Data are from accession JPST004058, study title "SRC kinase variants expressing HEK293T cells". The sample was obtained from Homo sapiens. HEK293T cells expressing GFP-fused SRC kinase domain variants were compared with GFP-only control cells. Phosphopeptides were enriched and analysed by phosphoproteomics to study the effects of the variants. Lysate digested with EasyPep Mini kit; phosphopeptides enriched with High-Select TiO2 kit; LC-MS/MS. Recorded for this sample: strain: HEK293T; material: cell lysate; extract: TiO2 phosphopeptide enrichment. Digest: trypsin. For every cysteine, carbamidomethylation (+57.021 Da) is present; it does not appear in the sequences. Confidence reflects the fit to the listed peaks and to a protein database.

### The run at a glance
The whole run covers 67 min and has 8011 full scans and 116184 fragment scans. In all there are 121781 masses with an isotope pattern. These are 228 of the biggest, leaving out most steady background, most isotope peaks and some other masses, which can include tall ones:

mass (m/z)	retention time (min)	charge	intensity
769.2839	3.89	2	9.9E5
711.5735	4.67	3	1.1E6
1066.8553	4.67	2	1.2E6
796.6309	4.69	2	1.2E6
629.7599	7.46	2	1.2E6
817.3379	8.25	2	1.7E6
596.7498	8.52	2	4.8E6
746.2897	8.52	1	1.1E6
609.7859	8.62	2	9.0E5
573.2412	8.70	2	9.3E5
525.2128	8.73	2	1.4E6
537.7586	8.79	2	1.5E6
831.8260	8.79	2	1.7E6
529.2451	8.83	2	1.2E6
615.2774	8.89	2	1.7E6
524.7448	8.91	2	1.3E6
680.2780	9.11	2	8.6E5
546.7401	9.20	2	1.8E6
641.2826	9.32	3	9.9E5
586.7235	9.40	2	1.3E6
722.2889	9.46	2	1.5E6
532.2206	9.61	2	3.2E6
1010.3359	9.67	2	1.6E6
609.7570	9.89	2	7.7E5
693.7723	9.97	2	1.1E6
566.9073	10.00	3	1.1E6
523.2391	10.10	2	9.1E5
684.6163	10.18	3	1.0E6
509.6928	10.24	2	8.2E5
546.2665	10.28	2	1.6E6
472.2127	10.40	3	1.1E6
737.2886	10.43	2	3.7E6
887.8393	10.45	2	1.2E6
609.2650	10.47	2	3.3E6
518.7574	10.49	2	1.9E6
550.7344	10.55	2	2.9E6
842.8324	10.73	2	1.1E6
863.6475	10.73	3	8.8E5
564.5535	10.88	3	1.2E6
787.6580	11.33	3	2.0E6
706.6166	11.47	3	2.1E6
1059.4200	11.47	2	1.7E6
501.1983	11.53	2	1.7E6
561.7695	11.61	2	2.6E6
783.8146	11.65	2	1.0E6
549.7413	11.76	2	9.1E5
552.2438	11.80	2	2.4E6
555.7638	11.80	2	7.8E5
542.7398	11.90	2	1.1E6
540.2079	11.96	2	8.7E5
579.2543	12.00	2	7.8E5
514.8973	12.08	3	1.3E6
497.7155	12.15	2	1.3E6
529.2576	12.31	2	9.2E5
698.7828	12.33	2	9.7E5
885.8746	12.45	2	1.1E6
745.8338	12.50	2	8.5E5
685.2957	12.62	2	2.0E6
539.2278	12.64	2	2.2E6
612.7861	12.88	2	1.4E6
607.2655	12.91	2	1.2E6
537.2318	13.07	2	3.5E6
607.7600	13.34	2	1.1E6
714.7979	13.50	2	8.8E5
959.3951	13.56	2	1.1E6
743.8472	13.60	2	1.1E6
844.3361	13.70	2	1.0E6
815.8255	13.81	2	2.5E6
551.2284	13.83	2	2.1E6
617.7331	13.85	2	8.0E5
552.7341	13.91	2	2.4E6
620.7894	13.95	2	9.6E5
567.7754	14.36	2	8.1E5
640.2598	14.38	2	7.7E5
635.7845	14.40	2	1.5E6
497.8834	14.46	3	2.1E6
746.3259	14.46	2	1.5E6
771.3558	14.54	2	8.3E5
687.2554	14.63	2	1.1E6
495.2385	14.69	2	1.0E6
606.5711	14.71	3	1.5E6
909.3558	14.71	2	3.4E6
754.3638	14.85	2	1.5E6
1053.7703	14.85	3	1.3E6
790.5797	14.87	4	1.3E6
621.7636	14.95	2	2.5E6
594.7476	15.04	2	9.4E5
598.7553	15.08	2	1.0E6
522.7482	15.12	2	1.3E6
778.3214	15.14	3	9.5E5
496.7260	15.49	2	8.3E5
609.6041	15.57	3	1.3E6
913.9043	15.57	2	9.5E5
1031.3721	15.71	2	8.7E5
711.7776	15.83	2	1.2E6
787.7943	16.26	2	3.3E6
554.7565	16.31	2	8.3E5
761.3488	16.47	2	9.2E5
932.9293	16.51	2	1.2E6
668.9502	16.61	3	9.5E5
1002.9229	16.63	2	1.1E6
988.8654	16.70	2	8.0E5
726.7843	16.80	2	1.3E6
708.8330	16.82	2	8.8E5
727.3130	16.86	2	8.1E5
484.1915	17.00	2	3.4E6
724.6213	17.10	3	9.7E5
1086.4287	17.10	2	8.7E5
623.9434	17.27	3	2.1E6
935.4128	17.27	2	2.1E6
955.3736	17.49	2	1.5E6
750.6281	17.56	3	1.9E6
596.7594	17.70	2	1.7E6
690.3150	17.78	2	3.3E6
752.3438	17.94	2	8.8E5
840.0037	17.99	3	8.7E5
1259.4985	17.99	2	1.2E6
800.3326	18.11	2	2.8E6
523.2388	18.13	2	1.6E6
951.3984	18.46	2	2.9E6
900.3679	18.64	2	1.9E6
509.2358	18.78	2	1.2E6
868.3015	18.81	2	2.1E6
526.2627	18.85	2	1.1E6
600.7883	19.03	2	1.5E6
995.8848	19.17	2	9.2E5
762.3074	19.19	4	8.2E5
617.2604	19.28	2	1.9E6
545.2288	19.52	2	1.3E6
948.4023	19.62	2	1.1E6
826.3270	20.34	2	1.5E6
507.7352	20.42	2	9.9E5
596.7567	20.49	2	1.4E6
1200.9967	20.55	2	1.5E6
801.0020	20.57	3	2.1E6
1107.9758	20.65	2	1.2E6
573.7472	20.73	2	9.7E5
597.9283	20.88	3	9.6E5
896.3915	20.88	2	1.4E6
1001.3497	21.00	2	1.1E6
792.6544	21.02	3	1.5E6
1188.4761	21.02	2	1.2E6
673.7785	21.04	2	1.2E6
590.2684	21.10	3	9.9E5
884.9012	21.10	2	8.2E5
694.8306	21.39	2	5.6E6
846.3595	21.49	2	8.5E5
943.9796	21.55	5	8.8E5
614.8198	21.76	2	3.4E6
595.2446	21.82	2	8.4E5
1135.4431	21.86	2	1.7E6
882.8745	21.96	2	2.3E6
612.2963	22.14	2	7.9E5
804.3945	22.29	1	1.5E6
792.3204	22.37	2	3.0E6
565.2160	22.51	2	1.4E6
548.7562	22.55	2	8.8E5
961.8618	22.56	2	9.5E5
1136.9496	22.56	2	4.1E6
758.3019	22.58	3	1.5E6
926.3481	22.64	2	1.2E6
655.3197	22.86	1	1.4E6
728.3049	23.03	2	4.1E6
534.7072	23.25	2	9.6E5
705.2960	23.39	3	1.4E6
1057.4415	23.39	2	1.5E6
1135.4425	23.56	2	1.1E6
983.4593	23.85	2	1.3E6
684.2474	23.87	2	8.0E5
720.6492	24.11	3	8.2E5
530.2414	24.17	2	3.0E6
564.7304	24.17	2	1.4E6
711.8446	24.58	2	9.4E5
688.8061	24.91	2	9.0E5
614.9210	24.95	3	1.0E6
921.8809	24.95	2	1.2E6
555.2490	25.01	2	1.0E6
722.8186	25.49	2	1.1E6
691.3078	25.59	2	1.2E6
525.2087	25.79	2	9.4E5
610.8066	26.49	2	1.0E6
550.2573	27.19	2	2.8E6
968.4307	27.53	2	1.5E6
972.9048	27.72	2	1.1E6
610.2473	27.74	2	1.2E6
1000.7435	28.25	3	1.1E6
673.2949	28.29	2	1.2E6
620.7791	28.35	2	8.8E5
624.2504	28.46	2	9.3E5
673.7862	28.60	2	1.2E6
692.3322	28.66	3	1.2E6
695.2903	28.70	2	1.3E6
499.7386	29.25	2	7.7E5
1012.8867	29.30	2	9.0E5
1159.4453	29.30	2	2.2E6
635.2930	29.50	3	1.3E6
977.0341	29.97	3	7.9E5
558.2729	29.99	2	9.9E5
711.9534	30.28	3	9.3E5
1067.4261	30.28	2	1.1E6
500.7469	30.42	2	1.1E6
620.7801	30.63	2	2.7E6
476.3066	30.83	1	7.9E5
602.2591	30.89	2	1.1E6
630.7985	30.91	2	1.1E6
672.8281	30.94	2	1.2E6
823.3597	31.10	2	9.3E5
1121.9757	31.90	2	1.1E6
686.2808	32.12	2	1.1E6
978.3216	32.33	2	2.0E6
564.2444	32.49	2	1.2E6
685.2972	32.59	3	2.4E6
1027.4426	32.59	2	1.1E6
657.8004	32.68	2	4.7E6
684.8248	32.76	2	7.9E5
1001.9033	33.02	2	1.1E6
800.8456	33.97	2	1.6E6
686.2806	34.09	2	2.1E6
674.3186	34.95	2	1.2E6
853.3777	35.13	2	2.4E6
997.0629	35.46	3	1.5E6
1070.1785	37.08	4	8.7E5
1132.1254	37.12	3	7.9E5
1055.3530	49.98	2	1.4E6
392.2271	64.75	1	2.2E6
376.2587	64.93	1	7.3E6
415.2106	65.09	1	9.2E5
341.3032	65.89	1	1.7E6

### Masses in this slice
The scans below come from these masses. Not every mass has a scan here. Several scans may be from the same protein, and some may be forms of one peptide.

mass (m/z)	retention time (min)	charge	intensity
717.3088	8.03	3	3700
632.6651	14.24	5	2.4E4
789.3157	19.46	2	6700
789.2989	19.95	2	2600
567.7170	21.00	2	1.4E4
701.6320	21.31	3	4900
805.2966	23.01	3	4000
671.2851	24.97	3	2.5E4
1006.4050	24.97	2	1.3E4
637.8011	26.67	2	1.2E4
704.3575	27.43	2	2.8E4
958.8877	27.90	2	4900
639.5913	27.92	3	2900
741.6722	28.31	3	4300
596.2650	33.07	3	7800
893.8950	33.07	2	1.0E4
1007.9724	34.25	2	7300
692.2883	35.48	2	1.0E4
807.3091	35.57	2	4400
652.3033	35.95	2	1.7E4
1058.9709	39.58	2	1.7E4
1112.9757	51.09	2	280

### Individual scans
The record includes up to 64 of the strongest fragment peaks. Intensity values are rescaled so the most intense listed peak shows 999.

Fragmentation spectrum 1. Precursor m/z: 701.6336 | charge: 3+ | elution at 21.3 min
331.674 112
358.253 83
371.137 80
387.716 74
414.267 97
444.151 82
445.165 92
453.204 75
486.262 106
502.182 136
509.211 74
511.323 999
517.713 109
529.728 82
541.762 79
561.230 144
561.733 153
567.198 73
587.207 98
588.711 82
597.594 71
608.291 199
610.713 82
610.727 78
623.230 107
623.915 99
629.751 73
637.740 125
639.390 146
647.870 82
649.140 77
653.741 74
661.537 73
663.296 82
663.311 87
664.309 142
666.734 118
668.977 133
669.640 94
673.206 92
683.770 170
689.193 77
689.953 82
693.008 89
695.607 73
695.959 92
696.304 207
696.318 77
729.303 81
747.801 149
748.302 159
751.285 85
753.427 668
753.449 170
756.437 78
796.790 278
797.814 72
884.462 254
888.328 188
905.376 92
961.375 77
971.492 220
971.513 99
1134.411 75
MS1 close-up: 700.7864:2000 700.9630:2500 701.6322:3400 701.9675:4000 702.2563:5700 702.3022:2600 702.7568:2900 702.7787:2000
Best hit: YRSQS[Phospho]GEDESMNQPGPIK (0.50); YRS[Phospho]QSGEDESMNQPGPIK (0.40)
The site of the modification is ambiguous.
Explained peaks, assuming the first:
331.674 112 unassigned
358.253 83 unassigned
371.137 80 b6-H2O 2+
387.716 74 unassigned
414.267 97 y4
444.151 82 unassigned
445.165 92 unassigned
453.204 75 unassigned
486.262 106 y9 2+
502.182 136 b8 2+
509.211 74 unassigned
511.323 999 y5
517.713 109 b9-H3PO4 2+
529.728 82 unassigned
541.762 79 y10-H2O 2+
561.230 144 b10-H3PO4 2+
561.733 153 b10-H3PO4 2+ isotope
567.198 73 unassigned
587.207 98 unassigned
588.711 82 unassigned
597.594 71 unassigned
608.291 199 y11 2+
610.713 82 unassigned
610.727 78 unassigned
623.230 107 unassigned
623.915 99 unassigned
629.751 73 unassigned
637.740 125 unassigned
639.390 146 y6
647.870 82 unassigned
649.140 77 unassigned
653.741 74 unassigned
661.537 73 unassigned
663.296 82 unassigned
663.311 87 unassigned
664.309 142 unassigned
666.734 118 b11-H2O 2+
668.977 133 parent-H3PO4 3+
669.640 94 unassigned
673.206 92 unassigned
683.770 170 b12-H3PO4 2+
689.193 77 unassigned
689.953 82 unassigned
693.008 89 unassigned
695.607 73 unassigned
695.959 92 parent-NH3 3+
696.304 207 unassigned
696.318 77 unassigned
729.303 81 unassigned
747.801 149 b13-H3PO4 2+
748.302 159 b13-H3PO4 2+ isotope
751.285 85 unassigned
753.427 668 y7
753.449 170 unassigned
756.437 78 unassigned
796.790 278 b13 2+
797.814 72 unassigned
884.462 254 y8
888.328 188 b7
905.376 92 b8-H3PO4
961.375 77 unassigned
971.492 220 y9
971.513 99 unassigned
1134.411 75 unassigned

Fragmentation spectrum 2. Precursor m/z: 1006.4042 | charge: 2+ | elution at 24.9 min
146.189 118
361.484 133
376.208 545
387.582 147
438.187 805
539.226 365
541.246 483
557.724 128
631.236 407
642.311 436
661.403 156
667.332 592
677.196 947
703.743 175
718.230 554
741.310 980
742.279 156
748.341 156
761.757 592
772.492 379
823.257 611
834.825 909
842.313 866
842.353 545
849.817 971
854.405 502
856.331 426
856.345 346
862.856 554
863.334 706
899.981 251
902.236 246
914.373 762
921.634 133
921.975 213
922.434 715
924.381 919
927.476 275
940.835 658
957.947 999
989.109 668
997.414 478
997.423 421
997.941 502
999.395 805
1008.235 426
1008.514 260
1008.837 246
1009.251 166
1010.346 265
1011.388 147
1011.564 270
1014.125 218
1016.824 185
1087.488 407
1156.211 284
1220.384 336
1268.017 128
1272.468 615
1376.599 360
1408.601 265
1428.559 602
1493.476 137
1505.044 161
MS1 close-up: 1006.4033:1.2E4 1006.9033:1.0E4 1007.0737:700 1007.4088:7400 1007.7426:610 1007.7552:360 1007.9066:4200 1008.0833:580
Best hit: LAEQAERY[Phospho]DDMATCMK (0.90)
Explained peaks:
146.189 118 unassigned
361.484 133 unassigned
376.208 545 unassigned
387.582 147 unassigned
438.187 805 y3
539.226 365 y4
541.246 483 unassigned
557.724 128 unassigned
631.236 407 unassigned
642.311 436 b6
661.403 156 unassigned
667.332 592 unassigned
677.196 947 unassigned
703.743 175 unassigned
718.230 554 unassigned
741.310 980 y6
742.279 156 unassigned
748.341 156 unassigned
761.757 592 unassigned
772.492 379 unassigned
823.257 611 unassigned
834.825 909 unassigned
842.313 866 unassigned
842.353 545 unassigned
849.817 971 y13 2+
854.405 502 unassigned
856.331 426 y7
856.345 346 unassigned
862.856 554 unassigned
863.334 706 unassigned
899.981 251 unassigned
902.236 246 unassigned
914.373 762 unassigned
921.634 133 unassigned
921.975 213 unassigned
922.434 715 unassigned
924.381 919 unassigned
927.476 275 unassigned
940.835 658 unassigned
957.947 999 unassigned
989.109 668 unassigned
997.414 478 parent-H2O 2+
997.423 421 unassigned
997.941 502 unassigned
999.395 805 unassigned
1008.235 426 unassigned
1008.514 260 unassigned
1008.837 246 unassigned
1009.251 166 unassigned
1010.346 265 unassigned
1011.388 147 unassigned
1011.564 270 unassigned
1014.125 218 unassigned
1016.824 185 unassigned
1087.488 407 unassigned
1156.211 284 unassigned
1220.384 336 unassigned
1268.017 128 unassigned
1272.468 615 unassigned
1376.599 360 unassigned
1408.601 265 unassigned
1428.559 602 unassigned
1493.476 137 unassigned
1505.044 161 unassigned

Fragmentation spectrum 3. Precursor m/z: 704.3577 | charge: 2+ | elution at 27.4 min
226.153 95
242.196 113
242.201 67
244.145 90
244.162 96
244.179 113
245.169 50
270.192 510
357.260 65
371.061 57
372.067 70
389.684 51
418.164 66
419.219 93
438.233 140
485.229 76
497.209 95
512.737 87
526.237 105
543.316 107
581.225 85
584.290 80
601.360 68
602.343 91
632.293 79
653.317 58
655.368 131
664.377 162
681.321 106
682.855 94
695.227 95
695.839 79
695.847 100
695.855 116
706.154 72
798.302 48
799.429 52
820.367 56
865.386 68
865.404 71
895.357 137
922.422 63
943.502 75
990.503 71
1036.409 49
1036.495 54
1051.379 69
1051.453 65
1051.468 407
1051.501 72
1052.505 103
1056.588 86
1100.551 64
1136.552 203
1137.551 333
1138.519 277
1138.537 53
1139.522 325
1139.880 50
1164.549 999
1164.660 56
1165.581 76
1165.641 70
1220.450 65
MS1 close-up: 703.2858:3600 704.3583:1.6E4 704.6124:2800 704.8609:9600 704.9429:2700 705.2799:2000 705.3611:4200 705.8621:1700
Best hit: RIPY[Phospho]APSGEIPK (0.99)
Explained peaks:
226.153 95 unassigned
242.196 113 a2
242.201 67 unassigned
244.145 90 unassigned
244.162 96 y2
244.179 113 unassigned
245.169 50 unassigned
270.192 510 b2
357.260 65 unassigned
371.061 57 unassigned
372.067 70 unassigned
389.684 51 b6 2+
418.164 66 unassigned
419.219 93 unassigned
438.233 140 unassigned
485.229 76 unassigned
497.209 95 unassigned
512.737 87 unassigned
526.237 105 b9 2+
543.316 107 y5
581.225 85 unassigned
584.290 80 unassigned
601.360 68 unassigned
602.343 91 unassigned
632.293 79 unassigned
653.317 58 a5
655.368 131 parent-H3PO4 2+
664.377 162 unassigned
681.321 106 b5
682.855 94 unassigned
695.227 95 unassigned
695.839 79 parent-NH3 2+
695.847 100 unassigned
695.855 116 unassigned
706.154 72 unassigned
798.302 48 unassigned
799.429 52 unassigned
820.367 56 unassigned
865.386 68 unassigned
865.404 71 b7
895.357 137 unassigned
922.422 63 b8
943.502 75 unassigned
990.503 71 unassigned
1036.409 49 unassigned
1036.495 54 unassigned
1051.379 69 unassigned
1051.453 65 unassigned
1051.468 407 b9
1051.501 72 unassigned
1052.505 103 unassigned
1056.588 86 unassigned
1100.551 64 unassigned
1136.552 203 a10
1137.551 333 unassigned
1138.519 277 y10
1138.537 53 unassigned
1139.522 325 y10 isotope
1139.880 50 unassigned
1164.549 999 b10
1164.660 56 unassigned
1165.581 76 unassigned
1165.641 70 unassigned
1220.450 65 unassigned

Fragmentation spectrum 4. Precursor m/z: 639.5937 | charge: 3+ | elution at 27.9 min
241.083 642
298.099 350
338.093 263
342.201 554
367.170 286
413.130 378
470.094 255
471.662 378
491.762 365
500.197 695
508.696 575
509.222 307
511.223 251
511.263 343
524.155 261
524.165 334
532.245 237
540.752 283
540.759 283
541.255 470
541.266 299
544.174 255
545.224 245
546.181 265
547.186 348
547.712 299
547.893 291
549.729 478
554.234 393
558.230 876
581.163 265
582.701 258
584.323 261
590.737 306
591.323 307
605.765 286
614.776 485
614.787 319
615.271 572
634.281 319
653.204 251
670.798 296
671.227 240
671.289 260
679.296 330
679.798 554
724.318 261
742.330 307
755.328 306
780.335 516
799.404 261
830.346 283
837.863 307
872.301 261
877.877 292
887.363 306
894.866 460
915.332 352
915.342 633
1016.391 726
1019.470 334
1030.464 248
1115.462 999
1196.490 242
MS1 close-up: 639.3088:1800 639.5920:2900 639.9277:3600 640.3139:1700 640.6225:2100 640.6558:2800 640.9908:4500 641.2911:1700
Best hit: EEDGEEIVTY[Phospho]DHLCK (0.90)
Explained peaks:
241.083 642 b2-H2O
298.099 350 unassigned
338.093 263 unassigned
342.201 554 internal EIV
367.170 286 unassigned
413.130 378 b4-H2O
470.094 255 unassigned
471.662 378 unassigned
491.762 365 unassigned
500.197 695 unassigned
508.696 575 y7 2+
509.222 307 unassigned
511.223 251 unassigned
511.263 343 unassigned
524.155 261 unassigned
524.165 334 unassigned
532.245 237 unassigned
540.752 283 unassigned
540.759 283 unassigned
541.255 470 unassigned
541.266 299 unassigned
544.174 255 unassigned
545.224 245 unassigned
546.181 265 unassigned
547.186 348 unassigned
547.712 299 unassigned
547.893 291 unassigned
549.729 478 unassigned
554.234 393 unassigned
558.230 876 y8 2+
581.163 265 unassigned
582.701 258 unassigned
584.323 261 unassigned
590.737 306 unassigned
591.323 307 unassigned
605.765 286 y9-H2O 2+
614.776 485 y9 2+
614.787 319 unassigned
615.271 572 unassigned
634.281 319 unassigned
653.204 251 unassigned
670.798 296 unassigned
671.227 240 unassigned
671.289 260 unassigned
679.296 330 y10 2+
679.798 554 unassigned
724.318 261 unassigned
742.330 307 unassigned
755.328 306 unassigned
780.335 516 unassigned
799.404 261 unassigned
830.346 283 unassigned
837.863 307 unassigned
872.301 261 unassigned
877.877 292 unassigned
887.363 306 unassigned
894.866 460 unassigned
915.332 352 unassigned
915.342 633 y6
1016.391 726 y7
1019.470 334 unassigned
1030.464 248 unassigned
1115.462 999 y8
1196.490 242 unassigned

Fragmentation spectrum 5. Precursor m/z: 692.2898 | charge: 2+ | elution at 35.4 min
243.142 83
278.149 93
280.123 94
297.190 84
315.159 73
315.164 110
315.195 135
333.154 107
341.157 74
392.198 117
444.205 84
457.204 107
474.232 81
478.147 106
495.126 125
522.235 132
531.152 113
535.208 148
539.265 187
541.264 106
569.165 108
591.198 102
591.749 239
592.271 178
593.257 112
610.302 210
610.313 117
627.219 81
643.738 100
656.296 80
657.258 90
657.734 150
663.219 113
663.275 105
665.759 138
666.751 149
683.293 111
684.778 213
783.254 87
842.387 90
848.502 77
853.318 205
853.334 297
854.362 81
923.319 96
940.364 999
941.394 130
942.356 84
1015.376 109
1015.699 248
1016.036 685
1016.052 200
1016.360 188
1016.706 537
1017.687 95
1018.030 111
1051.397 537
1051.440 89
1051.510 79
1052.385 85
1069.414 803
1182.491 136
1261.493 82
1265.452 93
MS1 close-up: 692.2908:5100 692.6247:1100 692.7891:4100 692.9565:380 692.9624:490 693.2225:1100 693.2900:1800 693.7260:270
Best hit: NSLESY[Phospho]AFNMK (0.99)
Explained peaks:
243.142 83 unassigned
278.149 93 unassigned
280.123 94 unassigned
297.190 84 unassigned
315.159 73 unassigned
315.164 110 b3
315.195 135 unassigned
333.154 107 internal AFN
341.157 74 unassigned
392.198 117 y3
444.205 84 b4
457.204 107 unassigned
474.232 81 unassigned
478.147 106 unassigned
495.126 125 unassigned
522.235 132 y4-NH3
531.152 113 internal ESY[Phospho]A
535.208 148 y8 2+
539.265 187 y4
541.264 106 unassigned
569.165 108 unassigned
591.198 102 unassigned
591.749 239 y9 2+
592.271 178 unassigned
593.257 112 unassigned
610.302 210 y5
610.313 117 unassigned
627.219 81 unassigned
643.738 100 unassigned
656.296 80 unassigned
657.258 90 unassigned
657.734 150 unassigned
663.219 113 unassigned
663.275 105 unassigned
665.759 138 unassigned
666.751 149 unassigned
683.293 111 unassigned
684.778 213 unassigned
783.254 87 unassigned
842.387 90 unassigned
848.502 77 unassigned
853.318 205 unassigned
853.334 297 y6
854.362 81 unassigned
923.319 96 unassigned
940.364 999 y7
941.394 130 unassigned
942.356 84 unassigned
1015.376 109 unassigned
1015.699 248 unassigned
1016.036 685 unassigned
1016.052 200 unassigned
1016.360 188 unassigned
1016.706 537 unassigned
1017.687 95 unassigned
1018.030 111 unassigned
1051.397 537 y8-H2O
1051.440 89 unassigned
1051.510 79 unassigned
1052.385 85 y8-NH3
1069.414 803 y8
1182.491 136 y9
1261.493 82 unassigned
1265.452 93 unassigned

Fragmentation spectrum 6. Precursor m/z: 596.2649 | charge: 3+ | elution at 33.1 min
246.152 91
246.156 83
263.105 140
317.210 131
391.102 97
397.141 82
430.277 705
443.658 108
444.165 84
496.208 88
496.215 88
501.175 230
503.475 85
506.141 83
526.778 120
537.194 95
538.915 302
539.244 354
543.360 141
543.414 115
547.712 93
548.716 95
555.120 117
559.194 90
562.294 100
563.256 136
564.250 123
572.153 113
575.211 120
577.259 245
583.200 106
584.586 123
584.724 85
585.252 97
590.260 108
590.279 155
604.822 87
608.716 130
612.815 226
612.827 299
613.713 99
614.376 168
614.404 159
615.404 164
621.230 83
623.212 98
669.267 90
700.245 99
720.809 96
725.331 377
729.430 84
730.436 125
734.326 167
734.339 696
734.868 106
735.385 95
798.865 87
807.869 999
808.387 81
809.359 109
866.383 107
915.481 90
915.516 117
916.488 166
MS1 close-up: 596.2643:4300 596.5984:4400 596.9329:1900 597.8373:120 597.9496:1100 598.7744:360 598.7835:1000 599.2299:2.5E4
Best hit: GDFY[Phospho]TAHGEDALLAAR (0.99)
Explained peaks:
246.152 91 unassigned
246.156 83 y2
263.105 140 unassigned
317.210 131 unassigned
391.102 97 unassigned
397.141 82 unassigned
430.277 705 y4
443.658 108 unassigned
444.165 84 unassigned
496.208 88 unassigned
496.215 88 unassigned
501.175 230 unassigned
503.475 85 unassigned
506.141 83 unassigned
526.778 120 y10 2+
537.194 95 unassigned
538.915 302 y14 3+
539.244 354 y14 3+ isotope
543.360 141 y5
543.414 115 unassigned
547.712 93 unassigned
548.716 95 unassigned
555.120 117 unassigned
559.194 90 unassigned
562.294 100 y11 2+
563.256 136 unassigned
564.250 123 unassigned
572.153 113 unassigned
575.211 120 unassigned
577.259 245 y15 3+
583.200 106 unassigned
584.586 123 unassigned
584.724 85 unassigned
585.252 97 unassigned
590.260 108 parent-H2O 3+
590.279 155 unassigned
604.822 87 unassigned
608.716 130 unassigned
612.815 226 y12 2+
612.827 299 unassigned
613.713 99 b11-H2O 2+
614.376 168 unassigned
614.404 159 y6
615.404 164 unassigned
621.230 83 unassigned
623.212 98 unassigned
669.267 90 unassigned
700.245 99 unassigned
720.809 96 unassigned
725.331 377 y13-H2O 2+
729.430 84 y7
730.436 125 unassigned
734.326 167 unassigned
734.339 696 y13 2+
734.868 106 unassigned
735.385 95 unassigned
798.865 87 y14-H2O 2+
807.869 999 y14 2+
808.387 81 unassigned
809.359 109 unassigned
866.383 107 unassigned
915.481 90 y9
915.516 117 unassigned
916.488 166 unassigned

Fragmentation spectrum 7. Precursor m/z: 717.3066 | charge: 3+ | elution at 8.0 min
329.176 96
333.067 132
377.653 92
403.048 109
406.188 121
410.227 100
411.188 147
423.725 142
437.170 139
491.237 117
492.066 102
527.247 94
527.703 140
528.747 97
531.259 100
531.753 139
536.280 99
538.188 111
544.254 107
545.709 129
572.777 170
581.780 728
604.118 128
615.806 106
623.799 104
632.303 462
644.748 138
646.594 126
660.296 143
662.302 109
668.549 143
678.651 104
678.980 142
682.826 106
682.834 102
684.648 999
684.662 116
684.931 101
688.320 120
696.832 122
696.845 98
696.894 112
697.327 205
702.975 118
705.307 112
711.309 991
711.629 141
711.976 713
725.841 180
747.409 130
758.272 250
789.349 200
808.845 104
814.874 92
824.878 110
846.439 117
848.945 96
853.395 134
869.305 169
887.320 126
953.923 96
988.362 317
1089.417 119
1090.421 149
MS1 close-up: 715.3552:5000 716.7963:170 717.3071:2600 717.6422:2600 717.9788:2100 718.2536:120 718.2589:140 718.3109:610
Best hit: KKEESTAASETTEGS[Phospho]QGDSK (0.60); KKEESTAASETTEGSQGDS[Phospho]K (0.30)
The site of the modification is ambiguous.
Explained peaks, assuming the first:
329.176 96 unassigned
333.067 132 unassigned
377.653 92 unassigned
403.048 109 unassigned
406.188 121 y4
410.227 100 unassigned
411.188 147 unassigned
423.725 142 unassigned
437.170 139 unassigned
491.237 117 unassigned
492.066 102 unassigned
527.247 94 unassigned
527.703 140 unassigned
528.747 97 unassigned
531.259 100 b10 2+
531.753 139 unassigned
536.280 99 unassigned
538.188 111 unassigned
544.254 107 unassigned
545.709 129 unassigned
572.777 170 b11-H2O 2+
581.780 728 b11 2+
604.118 128 unassigned
615.806 106 unassigned
623.799 104 b12-NH3 2+
632.303 462 b12 2+
644.748 138 unassigned
646.594 126 unassigned
660.296 143 y7-H3PO4
662.302 109 unassigned
668.549 143 unassigned
678.651 104 unassigned
678.980 142 unassigned
682.826 106 unassigned
682.834 102 unassigned
684.648 999 parent-H3PO4 3+
684.662 116 unassigned
684.931 101 unassigned
688.320 120 b13-NH3 2+
696.832 122 b13 2+
696.845 98 unassigned
696.894 112 unassigned
697.327 205 b13 2+ isotope
702.975 118 unassigned
705.307 112 unassigned
711.309 991 parent-H2O 3+
711.629 141 parent-NH3 3+
711.976 713 unassigned
725.841 180 unassigned
747.409 130 unassigned
758.272 250 y7
789.349 200 y8-H3PO4
808.845 104 b15 2+
814.874 92 unassigned
824.878 110 unassigned
846.439 117 unassigned
848.945 96 unassigned
853.395 134 unassigned
869.305 169 y8-H2O
887.320 126 y8
953.923 96 unassigned
988.362 317 y9
1089.417 119 y10
1090.421 149 y10 isotope

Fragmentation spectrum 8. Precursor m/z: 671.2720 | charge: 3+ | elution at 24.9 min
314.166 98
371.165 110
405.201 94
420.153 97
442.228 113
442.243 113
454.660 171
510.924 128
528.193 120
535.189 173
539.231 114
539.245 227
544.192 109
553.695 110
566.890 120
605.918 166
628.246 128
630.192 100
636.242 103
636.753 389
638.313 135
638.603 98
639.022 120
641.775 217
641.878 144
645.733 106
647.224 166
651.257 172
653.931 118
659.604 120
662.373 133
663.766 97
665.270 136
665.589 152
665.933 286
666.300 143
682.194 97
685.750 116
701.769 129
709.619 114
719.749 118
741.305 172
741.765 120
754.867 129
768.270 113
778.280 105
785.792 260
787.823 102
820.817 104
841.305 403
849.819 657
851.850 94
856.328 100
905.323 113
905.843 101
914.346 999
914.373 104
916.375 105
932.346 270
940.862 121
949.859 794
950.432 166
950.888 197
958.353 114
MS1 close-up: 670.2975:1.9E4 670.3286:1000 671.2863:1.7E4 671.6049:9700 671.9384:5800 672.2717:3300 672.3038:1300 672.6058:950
Same neutral mass as scan 2, in a different charge state and at about the same time. The peaks in common include that scan's y4, y6, y7 and y13 2+.
Best hit: LAEQAERY[Phospho]DDMATCMK (0.99)
Explained peaks:
314.166 98 b3
371.165 110 y6 2+
405.201 94 unassigned
420.153 97 y7-NH3 2+
442.228 113 b4
442.243 113 unassigned
454.660 171 unassigned
510.924 128 unassigned
528.193 120 unassigned
535.189 173 unassigned
539.231 114 y4
539.245 227 unassigned
544.192 109 unassigned
553.695 110 unassigned
566.890 120 unassigned
605.918 166 unassigned
628.246 128 unassigned
630.192 100 internal RY[Phospho]DD
636.242 103 b10 2+
636.753 389 unassigned
638.313 135 unassigned
638.603 98 parent-H3PO4 3+
639.022 120 unassigned
641.775 217 unassigned
641.878 144 unassigned
645.733 106 unassigned
647.224 166 unassigned
651.257 172 unassigned
653.931 118 unassigned
659.604 120 unassigned
662.373 133 unassigned
663.766 97 unassigned
665.270 136 parent-H2O 3+
665.589 152 parent-NH3 3+
665.933 286 unassigned
666.300 143 unassigned
682.194 97 unassigned
685.750 116 y10 2+
701.769 129 b11 2+
709.619 114 unassigned
719.749 118 unassigned
741.305 172 y6
741.765 120 y11-NH3 2+
754.867 129 unassigned
768.270 113 unassigned
778.280 105 unassigned
785.792 260 y12 2+
787.823 102 b13 2+
820.817 104 unassigned
841.305 403 y13-NH3 2+
849.819 657 y13 2+
851.850 94 unassigned
856.328 100 y7
905.323 113 y14-H2O 2+
905.843 101 y14-NH3 2+
914.346 999 y14 2+
914.373 104 unassigned
916.375 105 unassigned
932.346 270 unassigned
940.862 121 y15-H2O 2+
949.859 794 y15 2+
950.432 166 unassigned
950.888 197 unassigned
958.353 114 unassigned

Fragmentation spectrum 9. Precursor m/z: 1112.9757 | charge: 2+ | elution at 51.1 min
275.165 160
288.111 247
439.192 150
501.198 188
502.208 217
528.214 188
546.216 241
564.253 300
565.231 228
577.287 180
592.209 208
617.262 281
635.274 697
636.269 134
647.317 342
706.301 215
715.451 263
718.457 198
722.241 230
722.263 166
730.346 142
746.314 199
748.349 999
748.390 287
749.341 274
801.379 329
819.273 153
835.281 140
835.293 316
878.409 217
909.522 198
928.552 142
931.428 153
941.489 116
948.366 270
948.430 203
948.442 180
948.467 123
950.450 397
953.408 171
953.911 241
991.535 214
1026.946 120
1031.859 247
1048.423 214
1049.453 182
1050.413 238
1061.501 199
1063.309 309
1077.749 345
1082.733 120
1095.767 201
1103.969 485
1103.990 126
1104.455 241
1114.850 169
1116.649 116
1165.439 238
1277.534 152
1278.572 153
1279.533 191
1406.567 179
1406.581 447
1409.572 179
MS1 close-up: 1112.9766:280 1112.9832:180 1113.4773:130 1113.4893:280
Best hit: TAFDEAIAELDTLNEDSY[Phospho]K (0.98)
Explained peaks:
275.165 160 unassigned
288.111 247 unassigned
439.192 150 unassigned
501.198 188 unassigned
502.208 217 unassigned
528.214 188 unassigned
546.216 241 b5-H2O
564.253 300 unassigned
565.231 228 unassigned
577.287 180 unassigned
592.209 208 y4
617.262 281 b6-H2O
635.274 697 b6
636.269 134 unassigned
647.317 342 unassigned
706.301 215 unassigned
715.451 263 unassigned
718.457 198 unassigned
722.241 230 unassigned
722.263 166 unassigned
730.346 142 b7-H2O
746.314 199 unassigned
748.349 999 b7
748.390 287 unassigned
749.341 274 unassigned
801.379 329 b8-H2O
819.273 153 unassigned
835.281 140 y6
835.293 316 unassigned
878.409 217 unassigned
909.522 198 unassigned
928.552 142 unassigned
931.428 153 unassigned
941.489 116 unassigned
948.366 270 y7
948.430 203 b9
948.442 180 unassigned
948.467 123 unassigned
950.450 397 unassigned
953.408 171 y16 2+
953.911 241 y16 2+ isotope
991.535 214 unassigned
1026.946 120 y17 2+
1031.859 247 unassigned
1048.423 214 unassigned
1049.453 182 unassigned
1050.413 238 unassigned
1061.501 199 b10
1063.309 309 unassigned
1077.749 345 unassigned
1082.733 120 unassigned
1095.767 201 unassigned
1103.969 485 parent-H2O 2+
1103.990 126 unassigned
1104.455 241 parent-NH3 2+
1114.850 169 unassigned
1116.649 116 unassigned
1165.439 238 unassigned
1277.534 152 y10
1278.572 153 unassigned
1279.533 191 unassigned
1406.567 179 y11
1406.581 447 unassigned
1409.572 179 unassigned

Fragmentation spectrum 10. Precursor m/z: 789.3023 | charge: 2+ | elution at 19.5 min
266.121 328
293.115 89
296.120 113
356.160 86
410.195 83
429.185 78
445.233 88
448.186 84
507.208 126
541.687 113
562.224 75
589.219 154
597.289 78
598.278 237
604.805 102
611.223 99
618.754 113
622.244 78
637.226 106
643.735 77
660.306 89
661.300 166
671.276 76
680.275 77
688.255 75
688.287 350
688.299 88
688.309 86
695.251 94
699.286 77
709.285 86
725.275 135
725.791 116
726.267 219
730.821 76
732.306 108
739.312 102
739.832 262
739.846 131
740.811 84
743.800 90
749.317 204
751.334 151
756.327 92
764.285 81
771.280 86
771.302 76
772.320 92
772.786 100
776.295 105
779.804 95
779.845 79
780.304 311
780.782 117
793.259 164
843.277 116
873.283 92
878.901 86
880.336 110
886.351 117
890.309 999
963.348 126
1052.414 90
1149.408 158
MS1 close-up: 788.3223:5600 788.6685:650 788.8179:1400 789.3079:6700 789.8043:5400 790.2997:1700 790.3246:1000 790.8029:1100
Best hit: GAHYCVPCY[Phospho]ENK (0.99)
Explained peaks:
266.121 328 b3
293.115 89 unassigned
296.120 113 unassigned
356.160 86 unassigned
410.195 83 unassigned
429.185 78 b4
445.233 88 unassigned
448.186 84 unassigned
507.208 126 unassigned
541.687 113 unassigned
562.224 75 unassigned
589.219 154 b5
597.289 78 unassigned
598.278 237 unassigned
604.805 102 unassigned
611.223 99 unassigned
618.754 113 unassigned
622.244 78 unassigned
637.226 106 unassigned
643.735 77 unassigned
660.306 89 unassigned
661.300 166 unassigned
671.276 76 unassigned
680.275 77 unassigned
688.255 75 unassigned
688.287 350 b6
688.299 88 unassigned
688.309 86 unassigned
695.251 94 unassigned
699.286 77 unassigned
709.285 86 unassigned
725.275 135 y10 2+
725.791 116 unassigned
726.267 219 unassigned
730.821 76 unassigned
732.306 108 unassigned
739.312 102 unassigned
739.832 262 unassigned
739.846 131 unassigned
740.811 84 unassigned
743.800 90 unassigned
749.317 204 unassigned
751.334 151 unassigned
756.327 92 unassigned
764.285 81 unassigned
771.280 86 unassigned
771.302 76 unassigned
772.320 92 unassigned
772.786 100 unassigned
776.295 105 unassigned
779.804 95 unassigned
779.845 79 unassigned
780.304 311 unassigned
780.782 117 parent-NH3 2+
793.259 164 y5
843.277 116 unassigned
873.283 92 y6-NH3
878.901 86 unassigned
880.336 110 unassigned
886.351 117 unassigned
890.309 999 y6
963.348 126 unassigned
1052.414 90 unassigned
1149.408 158 y8

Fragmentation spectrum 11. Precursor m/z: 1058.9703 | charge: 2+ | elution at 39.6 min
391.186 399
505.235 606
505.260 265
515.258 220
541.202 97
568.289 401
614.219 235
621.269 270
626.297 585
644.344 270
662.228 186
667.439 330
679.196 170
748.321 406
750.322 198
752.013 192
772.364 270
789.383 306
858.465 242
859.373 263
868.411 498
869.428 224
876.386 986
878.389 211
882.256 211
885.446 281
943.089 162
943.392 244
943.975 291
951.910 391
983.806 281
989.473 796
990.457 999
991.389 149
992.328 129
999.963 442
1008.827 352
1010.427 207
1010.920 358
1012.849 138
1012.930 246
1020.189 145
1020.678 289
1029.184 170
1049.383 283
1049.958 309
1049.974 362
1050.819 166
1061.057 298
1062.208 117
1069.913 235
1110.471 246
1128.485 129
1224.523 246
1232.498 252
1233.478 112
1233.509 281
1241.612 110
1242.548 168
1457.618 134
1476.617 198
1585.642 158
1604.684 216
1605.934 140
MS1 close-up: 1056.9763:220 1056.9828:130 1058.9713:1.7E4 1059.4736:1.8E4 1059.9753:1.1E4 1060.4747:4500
Best hit: TLWNQELY[Phospho]IQQDNSER (0.99)
Explained peaks:
391.186 399 y3
505.235 606 y4
505.260 265 unassigned
515.258 220 b4
541.202 97 unassigned
568.289 401 unassigned
614.219 235 internal QELY[Phospho]
621.269 270 unassigned
626.297 585 b5-NH3
644.344 270 unassigned
662.228 186 unassigned
667.439 330 unassigned
679.196 170 unassigned
748.321 406 y6
750.322 198 unassigned
752.013 192 unassigned
772.364 270 b6
789.383 306 unassigned
858.465 242 unassigned
859.373 263 unassigned
868.411 498 b7-NH3
869.428 224 unassigned
876.386 986 y7
878.389 211 unassigned
882.256 211 unassigned
885.446 281 b7
943.089 162 unassigned
943.392 244 y14-NH3 2+
943.975 291 unassigned
951.910 391 y14 2+
983.806 281 unassigned
989.473 796 y8
990.457 999 unassigned
991.389 149 unassigned
992.328 129 unassigned
999.963 442 unassigned
1008.827 352 unassigned
1010.427 207 unassigned
1010.920 358 unassigned
1012.849 138 unassigned
1012.930 246 unassigned
1020.189 145 unassigned
1020.678 289 unassigned
1029.184 170 unassigned
1049.383 283 unassigned
1049.958 309 parent-H2O 2+
1049.974 362 unassigned
1050.819 166 unassigned
1061.057 298 unassigned
1062.208 117 unassigned
1069.913 235 unassigned
1110.471 246 b8-H2O
1128.485 129 b8
1224.523 246 b9-NH3
1232.498 252 y9
1233.478 112 unassigned
1233.509 281 y9 isotope
1241.612 110 unassigned
1242.548 168 unassigned
1457.618 134 y11-NH3
1476.617 198 unassigned
1585.642 158 y12-NH3
1604.684 216 unassigned
1605.934 140 unassigned

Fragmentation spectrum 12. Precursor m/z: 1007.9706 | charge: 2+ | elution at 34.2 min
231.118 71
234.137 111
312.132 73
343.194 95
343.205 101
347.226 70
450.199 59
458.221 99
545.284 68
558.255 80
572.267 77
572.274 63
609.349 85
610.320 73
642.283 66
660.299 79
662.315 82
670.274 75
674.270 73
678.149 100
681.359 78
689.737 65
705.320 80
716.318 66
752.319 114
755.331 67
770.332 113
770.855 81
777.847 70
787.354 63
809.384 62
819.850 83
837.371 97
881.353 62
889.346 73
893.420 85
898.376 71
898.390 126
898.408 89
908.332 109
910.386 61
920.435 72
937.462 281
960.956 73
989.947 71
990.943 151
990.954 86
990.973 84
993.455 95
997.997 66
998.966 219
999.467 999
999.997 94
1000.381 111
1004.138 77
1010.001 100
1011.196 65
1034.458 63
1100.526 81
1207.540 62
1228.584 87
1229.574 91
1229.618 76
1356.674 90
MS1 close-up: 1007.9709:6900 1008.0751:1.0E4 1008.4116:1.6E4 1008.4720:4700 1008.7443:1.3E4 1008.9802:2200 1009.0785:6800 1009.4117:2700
Best hit: QTIDNSQGAYQEAFDISK (0.90)
Explained peaks:
231.118 71 unassigned
234.137 111 unassigned
312.132 73 unassigned
343.194 95 b3
343.205 101 unassigned
347.226 70 y3
450.199 59 unassigned
458.221 99 b4
545.284 68 unassigned
558.255 80 unassigned
572.267 77 b5
572.274 63 unassigned
609.349 85 unassigned
610.320 73 unassigned
642.283 66 b6-NH3
660.299 79 unassigned
662.315 82 unassigned
670.274 75 unassigned
674.270 73 unassigned
678.149 100 unassigned
681.359 78 unassigned
689.737 65 unassigned
705.320 80 unassigned
716.318 66 unassigned
752.319 114 unassigned
755.331 67 unassigned
770.332 113 b7-NH3
770.855 81 y14-NH3 2+
777.847 70 unassigned
787.354 63 b7
809.384 62 unassigned
819.850 83 unassigned
837.371 97 unassigned
881.353 62 unassigned
889.346 73 unassigned
893.420 85 y16 2+
898.376 71 unassigned
898.390 126 b9-NH3
898.408 89 unassigned
908.332 109 unassigned
910.386 61 unassigned
920.435 72 y8-NH3
937.462 281 y8
960.956 73 unassigned
989.947 71 unassigned
990.943 151 unassigned
990.954 86 unassigned
990.973 84 unassigned
993.455 95 unassigned
997.997 66 unassigned
998.966 219 parent-H2O 2+
999.467 999 parent-NH3 2+
999.997 94 unassigned
1000.381 111 unassigned
1004.138 77 unassigned
1010.001 100 unassigned
1011.196 65 unassigned
1034.458 63 unassigned
1100.526 81 y9
1207.540 62 unassigned
1228.584 87 y11
1229.574 91 unassigned
1229.618 76 unassigned
1356.674 90 unassigned

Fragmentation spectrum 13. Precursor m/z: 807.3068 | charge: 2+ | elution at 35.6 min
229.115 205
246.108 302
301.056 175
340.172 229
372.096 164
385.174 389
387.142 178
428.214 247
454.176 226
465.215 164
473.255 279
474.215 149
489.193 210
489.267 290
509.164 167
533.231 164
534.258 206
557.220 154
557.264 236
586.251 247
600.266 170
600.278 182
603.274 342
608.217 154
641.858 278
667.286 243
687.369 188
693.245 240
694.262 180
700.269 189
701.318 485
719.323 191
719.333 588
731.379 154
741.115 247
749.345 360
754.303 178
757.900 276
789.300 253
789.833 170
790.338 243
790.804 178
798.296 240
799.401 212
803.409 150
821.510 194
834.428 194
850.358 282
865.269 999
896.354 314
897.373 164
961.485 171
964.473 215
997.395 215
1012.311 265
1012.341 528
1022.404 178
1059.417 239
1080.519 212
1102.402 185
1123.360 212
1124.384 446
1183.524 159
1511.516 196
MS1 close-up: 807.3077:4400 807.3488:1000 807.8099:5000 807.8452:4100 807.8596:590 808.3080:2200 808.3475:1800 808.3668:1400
Best hit: LDSSAQFGY[Phospho]Y[Phospho]FR (0.90)
Explained peaks:
229.115 205 b2
246.108 302 internal SSA
301.056 175 unassigned
340.172 229 unassigned
372.096 164 unassigned
385.174 389 b4-H2O
387.142 178 unassigned
428.214 247 unassigned
454.176 226 unassigned
465.215 164 unassigned
473.255 279 unassigned
474.215 149 b5
489.193 210 unassigned
489.267 290 unassigned
509.164 167 unassigned
533.231 164 unassigned
534.258 206 unassigned
557.220 154 unassigned
557.264 236 unassigned
586.251 247 unassigned
600.266 170 unassigned
600.278 182 unassigned
603.274 342 unassigned
608.217 154 unassigned
641.858 278 unassigned
667.286 243 unassigned
687.369 188 unassigned
693.245 240 y10 2+
694.262 180 unassigned
700.269 189 unassigned
701.318 485 unassigned
719.323 191 unassigned
719.333 588 unassigned
731.379 154 unassigned
741.115 247 unassigned
749.345 360 b7
754.303 178 unassigned
757.900 276 unassigned
789.300 253 unassigned
789.833 170 unassigned
790.338 243 unassigned
790.804 178 unassigned
798.296 240 parent-H2O 2+
799.401 212 unassigned
803.409 150 unassigned
821.510 194 unassigned
834.428 194 unassigned
850.358 282 unassigned
865.269 999 y5
896.354 314 unassigned
897.373 164 unassigned
961.485 171 unassigned
964.473 215 unassigned
997.395 215 unassigned
1012.311 265 unassigned
1012.341 528 y6
1022.404 178 unassigned
1059.417 239 unassigned
1080.519 212 unassigned
1102.402 185 unassigned
1123.360 212 y7-NH3
1124.384 446 unassigned
1183.524 159 unassigned
1511.516 196 unassigned

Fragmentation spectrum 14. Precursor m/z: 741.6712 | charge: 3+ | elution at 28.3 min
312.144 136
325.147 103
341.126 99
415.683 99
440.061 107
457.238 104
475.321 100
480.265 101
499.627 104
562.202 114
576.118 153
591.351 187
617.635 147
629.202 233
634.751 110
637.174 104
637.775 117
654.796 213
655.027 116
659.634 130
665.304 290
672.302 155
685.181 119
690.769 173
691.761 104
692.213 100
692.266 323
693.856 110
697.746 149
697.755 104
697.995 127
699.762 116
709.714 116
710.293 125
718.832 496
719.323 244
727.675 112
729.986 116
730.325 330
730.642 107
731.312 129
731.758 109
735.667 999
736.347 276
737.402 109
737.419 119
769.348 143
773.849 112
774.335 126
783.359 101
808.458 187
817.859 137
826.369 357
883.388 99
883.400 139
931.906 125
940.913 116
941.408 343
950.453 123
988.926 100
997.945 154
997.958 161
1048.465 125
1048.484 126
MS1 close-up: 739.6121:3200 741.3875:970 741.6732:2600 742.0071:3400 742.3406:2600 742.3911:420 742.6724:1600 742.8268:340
Best hit: QTIDNSQGAY[Phospho]QEAFDISKK (0.90)
Explained peaks:
312.144 136 unassigned
325.147 103 unassigned
341.126 99 unassigned
415.683 99 unassigned
440.061 107 unassigned
457.238 104 unassigned
475.321 100 y4
480.265 101 unassigned
499.627 104 unassigned
562.202 114 unassigned
576.118 153 unassigned
591.351 187 unassigned
617.635 147 unassigned
629.202 233 unassigned
634.751 110 unassigned
637.174 104 unassigned
637.775 117 unassigned
654.796 213 y10 2+
655.027 116 unassigned
659.634 130 unassigned
665.304 290 y17 3+
672.302 155 unassigned
685.181 119 unassigned
690.769 173 unassigned
691.761 104 unassigned
692.213 100 unassigned
692.266 323 unassigned
693.856 110 unassigned
697.746 149 unassigned
697.755 104 unassigned
697.995 127 unassigned
699.762 116 unassigned
709.714 116 unassigned
710.293 125 unassigned
718.832 496 y12 2+
719.323 244 unassigned
727.675 112 unassigned
729.986 116 unassigned
730.325 330 unassigned
730.642 107 unassigned
731.312 129 unassigned
731.758 109 unassigned
735.667 999 parent-H2O 3+
736.347 276 unassigned
737.402 109 unassigned
737.419 119 y6
769.348 143 b7-H2O
773.849 112 y13-H2O 2+
774.335 126 y13-NH3 2+
783.359 101 unassigned
808.458 187 y7
817.859 137 y14-NH3 2+
826.369 357 y14 2+
883.388 99 y15 2+
883.400 139 unassigned
931.906 125 y16-H2O 2+
940.913 116 y16 2+
941.408 343 unassigned
950.453 123 unassigned
988.926 100 y17-NH3 2+
997.945 154 unassigned
997.958 161 unassigned
1048.465 125 unassigned
1048.484 126 unassigned

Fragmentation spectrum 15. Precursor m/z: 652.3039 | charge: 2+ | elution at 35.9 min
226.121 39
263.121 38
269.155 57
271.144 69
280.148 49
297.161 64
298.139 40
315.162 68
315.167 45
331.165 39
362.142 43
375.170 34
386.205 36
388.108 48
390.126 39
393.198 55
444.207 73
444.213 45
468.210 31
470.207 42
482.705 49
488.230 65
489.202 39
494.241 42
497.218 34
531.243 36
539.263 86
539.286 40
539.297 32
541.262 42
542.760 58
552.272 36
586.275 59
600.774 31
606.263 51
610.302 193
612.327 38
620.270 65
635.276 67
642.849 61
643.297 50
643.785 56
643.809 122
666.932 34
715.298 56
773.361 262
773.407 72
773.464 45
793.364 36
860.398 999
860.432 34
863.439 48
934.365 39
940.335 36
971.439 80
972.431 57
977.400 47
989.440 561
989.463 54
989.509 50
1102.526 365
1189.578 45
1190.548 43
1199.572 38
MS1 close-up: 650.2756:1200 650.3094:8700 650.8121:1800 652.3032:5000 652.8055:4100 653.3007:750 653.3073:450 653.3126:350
Relative to scan 5, this peptide measures about 79.97 Da lighter. Shared peaks include that scan's b3, b4, y4 and y5. Moved by the same mass: that scan's y6 to 773.361, y7 to 860.398, y8 to 989.440, y9 to 1102.526.
Best hit: NSLESYAFNMK (0.99)
Explained peaks:
226.121 39 unassigned
263.121 38 unassigned
269.155 57 unassigned
271.144 69 unassigned
280.148 49 unassigned
297.161 64 b3-H2O
298.139 40 b3-NH3
315.162 68 unassigned
315.167 45 b3
331.165 39 unassigned
362.142 43 unassigned
375.170 34 y3-NH3
386.205 36 unassigned
388.108 48 unassigned
390.126 39 unassigned
393.198 55 unassigned
444.207 73 b4
444.213 45 unassigned
468.210 31 unassigned
470.207 42 unassigned
482.705 49 unassigned
488.230 65 unassigned
489.202 39 unassigned
494.241 42 unassigned
497.218 34 unassigned
531.243 36 b5
539.263 86 y4
539.286 40 unassigned
539.297 32 unassigned
541.262 42 unassigned
542.760 58 y9-H2O 2+
552.272 36 unassigned
586.275 59 y10-H2O 2+
600.774 31 unassigned
606.263 51 unassigned
610.302 193 y5
612.327 38 unassigned
620.270 65 unassigned
635.276 67 unassigned
642.849 61 unassigned
643.297 50 parent-H2O 2+
643.785 56 parent-NH3 2+
643.809 122 unassigned
666.932 34 unassigned
715.298 56 unassigned
773.361 262 y6
773.407 72 unassigned
773.464 45 unassigned
793.364 36 unassigned
860.398 999 y7
860.432 34 unassigned
863.439 48 unassigned
934.365 39 unassigned
940.335 36 unassigned
971.439 80 y8-H2O
972.431 57 y8-NH3
977.400 47 unassigned
989.440 561 y8
989.463 54 unassigned
989.509 50 unassigned
1102.526 365 y9
1189.578 45 y10
1190.548 43 unassigned
1199.572 38 unassigned

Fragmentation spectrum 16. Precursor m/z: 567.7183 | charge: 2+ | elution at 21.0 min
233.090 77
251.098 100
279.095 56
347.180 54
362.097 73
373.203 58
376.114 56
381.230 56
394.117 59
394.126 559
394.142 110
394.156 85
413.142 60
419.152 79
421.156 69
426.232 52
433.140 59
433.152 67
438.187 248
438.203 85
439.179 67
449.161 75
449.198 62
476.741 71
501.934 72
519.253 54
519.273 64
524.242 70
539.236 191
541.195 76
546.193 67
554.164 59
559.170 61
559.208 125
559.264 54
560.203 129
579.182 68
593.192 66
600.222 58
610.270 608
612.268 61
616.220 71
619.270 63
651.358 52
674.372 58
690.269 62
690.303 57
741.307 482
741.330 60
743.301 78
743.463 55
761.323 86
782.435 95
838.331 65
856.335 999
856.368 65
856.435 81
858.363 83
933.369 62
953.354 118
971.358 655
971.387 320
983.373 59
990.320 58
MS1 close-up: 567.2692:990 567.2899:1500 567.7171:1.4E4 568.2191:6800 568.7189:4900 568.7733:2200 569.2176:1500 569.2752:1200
Relative to scan 2, this peptide measures about 877.37 Da lighter. The peaks in common include that scan's y3, y4, y6 and y7.
Best hit: YDDMATCMK (0.99)
Explained peaks:
233.090 77 unassigned
251.098 100 a2
279.095 56 b2
347.180 54 unassigned
362.097 73 unassigned
373.203 58 unassigned
376.114 56 b3-H2O
381.230 56 unassigned
394.117 59 unassigned
394.126 559 b3
394.142 110 unassigned
394.156 85 unassigned
413.142 60 unassigned
419.152 79 unassigned
421.156 69 y3-NH3
426.232 52 unassigned
433.140 59 internal DDMA
433.152 67 unassigned
438.187 248 y3
438.203 85 unassigned
439.179 67 unassigned
449.161 75 unassigned
449.198 62 unassigned
476.741 71 unassigned
501.934 72 unassigned
519.253 54 unassigned
519.273 64 unassigned
524.242 70 unassigned
539.236 191 y4
541.195 76 unassigned
546.193 67 unassigned
554.164 59 unassigned
559.170 61 unassigned
559.208 125 parent-NH3 2+
559.264 54 unassigned
560.203 129 unassigned
579.182 68 unassigned
593.192 66 unassigned
600.222 58 unassigned
610.270 608 y5
612.268 61 unassigned
616.220 71 unassigned
619.270 63 unassigned
651.358 52 unassigned
674.372 58 unassigned
690.269 62 unassigned
690.303 57 unassigned
741.307 482 y6
741.330 60 unassigned
743.301 78 unassigned
743.463 55 unassigned
761.323 86 unassigned
782.435 95 unassigned
838.331 65 y7-H2O
856.335 999 y7
856.368 65 unassigned
856.435 81 unassigned
858.363 83 unassigned
933.369 62 unassigned
953.354 118 y8-H2O
971.358 655 y8
971.387 320 unassigned
983.373 59 unassigned
990.320 58 unassigned

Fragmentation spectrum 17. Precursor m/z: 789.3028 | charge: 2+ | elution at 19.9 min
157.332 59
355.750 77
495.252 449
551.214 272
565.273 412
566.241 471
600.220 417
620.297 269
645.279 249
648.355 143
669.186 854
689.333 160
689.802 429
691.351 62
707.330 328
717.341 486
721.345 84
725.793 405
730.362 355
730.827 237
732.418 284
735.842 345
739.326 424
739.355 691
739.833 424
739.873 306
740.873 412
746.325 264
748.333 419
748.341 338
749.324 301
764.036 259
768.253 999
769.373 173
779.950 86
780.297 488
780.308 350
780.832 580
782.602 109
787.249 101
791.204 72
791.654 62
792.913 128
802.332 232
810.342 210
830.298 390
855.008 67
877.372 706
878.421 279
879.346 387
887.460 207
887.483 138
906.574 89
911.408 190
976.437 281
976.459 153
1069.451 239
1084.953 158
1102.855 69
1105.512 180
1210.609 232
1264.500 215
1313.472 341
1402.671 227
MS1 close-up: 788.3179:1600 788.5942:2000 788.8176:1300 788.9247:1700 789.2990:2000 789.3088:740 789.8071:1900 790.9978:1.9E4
Best hit: GAHY[Phospho]CVPCYENK (0.85)
Explained peaks:
157.332 59 unassigned
355.750 77 unassigned
495.252 449 unassigned
551.214 272 unassigned
565.273 412 unassigned
566.241 471 unassigned
600.220 417 unassigned
620.297 269 unassigned
645.279 249 unassigned
648.355 143 unassigned
669.186 854 b5
689.333 160 unassigned
689.802 429 unassigned
691.351 62 unassigned
707.330 328 unassigned
717.341 486 unassigned
721.345 84 unassigned
725.793 405 unassigned
730.362 355 unassigned
730.827 237 unassigned
732.418 284 unassigned
735.842 345 unassigned
739.326 424 unassigned
739.355 691 unassigned
739.833 424 unassigned
739.873 306 unassigned
740.873 412 unassigned
746.325 264 unassigned
748.333 419 unassigned
748.341 338 unassigned
749.324 301 unassigned
764.036 259 unassigned
768.253 999 b6
769.373 173 unassigned
779.950 86 unassigned
780.297 488 parent-H2O 2+
780.308 350 unassigned
780.832 580 unassigned
782.602 109 unassigned
787.249 101 unassigned
791.204 72 unassigned
791.654 62 unassigned
792.913 128 unassigned
802.332 232 unassigned
810.342 210 y6
830.298 390 unassigned
855.008 67 unassigned
877.372 706 unassigned
878.421 279 unassigned
879.346 387 unassigned
887.460 207 unassigned
887.483 138 unassigned
906.574 89 unassigned
911.408 190 unassigned
976.437 281 unassigned
976.459 153 unassigned
1069.451 239 y8
1084.953 158 unassigned
1102.855 69 unassigned
1105.512 180 unassigned
1210.609 232 unassigned
1264.500 215 unassigned
1313.472 341 unassigned
1402.671 227 unassigned

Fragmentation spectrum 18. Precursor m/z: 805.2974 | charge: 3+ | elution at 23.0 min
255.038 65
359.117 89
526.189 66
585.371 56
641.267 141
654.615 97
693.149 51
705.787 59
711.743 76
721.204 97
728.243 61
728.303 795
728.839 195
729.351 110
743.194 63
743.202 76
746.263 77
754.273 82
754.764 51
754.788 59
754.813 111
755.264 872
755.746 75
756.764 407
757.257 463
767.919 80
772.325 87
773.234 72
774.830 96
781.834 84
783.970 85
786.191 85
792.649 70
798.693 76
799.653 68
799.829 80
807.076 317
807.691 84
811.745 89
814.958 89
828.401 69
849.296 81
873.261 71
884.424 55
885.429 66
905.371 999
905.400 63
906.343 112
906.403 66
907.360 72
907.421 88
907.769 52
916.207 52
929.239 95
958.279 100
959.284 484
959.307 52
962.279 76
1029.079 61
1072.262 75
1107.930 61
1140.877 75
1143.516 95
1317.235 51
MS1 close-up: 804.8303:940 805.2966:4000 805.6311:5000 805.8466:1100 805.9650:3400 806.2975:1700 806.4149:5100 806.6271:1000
Best hit: no confident match

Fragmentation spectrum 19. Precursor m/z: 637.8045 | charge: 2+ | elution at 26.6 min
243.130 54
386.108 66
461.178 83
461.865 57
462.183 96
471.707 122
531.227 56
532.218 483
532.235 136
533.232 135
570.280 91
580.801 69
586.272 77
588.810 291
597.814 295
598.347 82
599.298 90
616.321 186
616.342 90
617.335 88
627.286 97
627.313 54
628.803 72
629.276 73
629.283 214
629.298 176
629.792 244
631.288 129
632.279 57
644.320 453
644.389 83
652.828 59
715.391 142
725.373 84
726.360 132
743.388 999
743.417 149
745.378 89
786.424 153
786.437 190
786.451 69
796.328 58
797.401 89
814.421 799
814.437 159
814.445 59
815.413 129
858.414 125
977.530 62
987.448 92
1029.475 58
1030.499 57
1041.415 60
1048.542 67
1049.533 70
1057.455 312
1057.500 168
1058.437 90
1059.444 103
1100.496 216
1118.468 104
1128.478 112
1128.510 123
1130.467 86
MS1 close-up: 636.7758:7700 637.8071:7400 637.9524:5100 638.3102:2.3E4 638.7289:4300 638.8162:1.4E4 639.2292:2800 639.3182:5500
Best hit: RMENLVAY[Phospho]AK (0.99)
Explained peaks:
243.130 54 unassigned
386.108 66 unassigned
461.178 83 y3
461.865 57 unassigned
462.183 96 unassigned
471.707 122 unassigned
531.227 56 b4
532.218 483 y4
532.235 136 unassigned
533.232 135 unassigned
570.280 91 unassigned
580.801 69 unassigned
586.272 77 unassigned
588.810 291 parent-H3PO4 2+
597.814 295 unassigned
598.347 82 unassigned
599.298 90 unassigned
616.321 186 a5
616.342 90 unassigned
617.335 88 unassigned
627.286 97 b5-NH3
627.313 54 unassigned
628.803 72 parent-H2O 2+
629.276 73 unassigned
629.283 214 parent-NH3 2+
629.298 176 unassigned
629.792 244 unassigned
631.288 129 y5
632.279 57 unassigned
644.320 453 b5
644.389 83 unassigned
652.828 59 unassigned
715.391 142 a6
725.373 84 b6-H2O
726.360 132 b6-NH3
743.388 999 b6
743.417 149 unassigned
745.378 89 unassigned
786.424 153 unassigned
786.437 190 unassigned
786.451 69 unassigned
796.328 58 unassigned
797.401 89 b7-NH3
814.421 799 b7
814.437 159 unassigned
814.445 59 unassigned
815.413 129 unassigned
858.414 125 y7
977.530 62 unassigned
987.448 92 y8
1029.475 58 unassigned
1030.499 57 unassigned
1041.415 60 unassigned
1048.542 67 unassigned
1049.533 70 unassigned
1057.455 312 b8
1057.500 168 unassigned
1058.437 90 unassigned
1059.444 103 unassigned
1100.496 216 y9-H2O
1118.468 104 unassigned
1128.478 112 b9
1128.510 123 unassigned
1130.467 86 unassigned

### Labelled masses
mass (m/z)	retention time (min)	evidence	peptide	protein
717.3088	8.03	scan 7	KKEESTAASETTEGS[Phospho]QGDSK (site uncertain)	CREBBP
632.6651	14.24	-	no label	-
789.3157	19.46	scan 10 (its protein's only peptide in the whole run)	GAHYCVPCY[Phospho]ENK	FHL3 (rests on one peptide)
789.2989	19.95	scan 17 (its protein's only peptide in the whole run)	GAHY[Phospho]CVPCYENK	FHL3 (rests on one peptide)
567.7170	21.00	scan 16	YDDMATCMK	YWHAQ
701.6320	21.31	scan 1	YRSQS[Phospho]GEDESMNQPGPIK (site uncertain)	PEX1
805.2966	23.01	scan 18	no label	-
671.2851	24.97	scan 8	LAEQAERY[Phospho]DDMATCMK	YWHAQ
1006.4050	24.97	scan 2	LAEQAERY[Phospho]DDMATCMK	YWHAQ
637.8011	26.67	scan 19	RMENLVAY[Phospho]AK	CREBBP
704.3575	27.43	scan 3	RIPY[Phospho]APSGEIPK	UGDH
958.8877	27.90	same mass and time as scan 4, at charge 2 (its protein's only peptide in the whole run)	EEDGEEIVTY[Phospho]DHLCK	CHURC1 (rests on one peptide)
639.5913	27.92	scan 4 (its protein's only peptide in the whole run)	EEDGEEIVTY[Phospho]DHLCK	CHURC1 (rests on one peptide)
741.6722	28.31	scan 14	QTIDNSQGAY[Phospho]QEAFDISKK	YWHAQ
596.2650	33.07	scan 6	GDFY[Phospho]TAHGEDALLAAR	MSH2
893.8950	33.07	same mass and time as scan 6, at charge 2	GDFY[Phospho]TAHGEDALLAAR	MSH2
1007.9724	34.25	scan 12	QTIDNSQGAYQEAFDISK	YWHAQ
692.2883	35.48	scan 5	NSLESY[Phospho]AFNMK	HSPA8
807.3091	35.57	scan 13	LDSSAQFGY[Phospho]Y[Phospho]FR	MSH2
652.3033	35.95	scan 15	NSLESYAFNMK	HSPA8
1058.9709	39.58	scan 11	TLWNQELY[Phospho]IQQDNSER	GPKOW
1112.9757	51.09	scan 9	TAFDEAIAELDTLNEDSY[Phospho]K	YWHAQ

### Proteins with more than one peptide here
- Scans 2, 8, 9, 12, 14 and 16: 5 peptides of 14-3-3 protein theta (YWHAQ, P27348). These scans cover residues 12-27, 140-158 and 194-212 of its 245 residues.
- Scans 6 and 13: 2 peptides of DNA mismatch repair protein Msh2 (MSH2, P43246). These scans cover residues 40-55 and 513-524 of its 934 residues.
- Scans 7 and 19: 2 peptides of CREB-binding protein (CREBBP, Q92793). These scans cover residues 625-634 and 1564-1583 of its 2442 residues.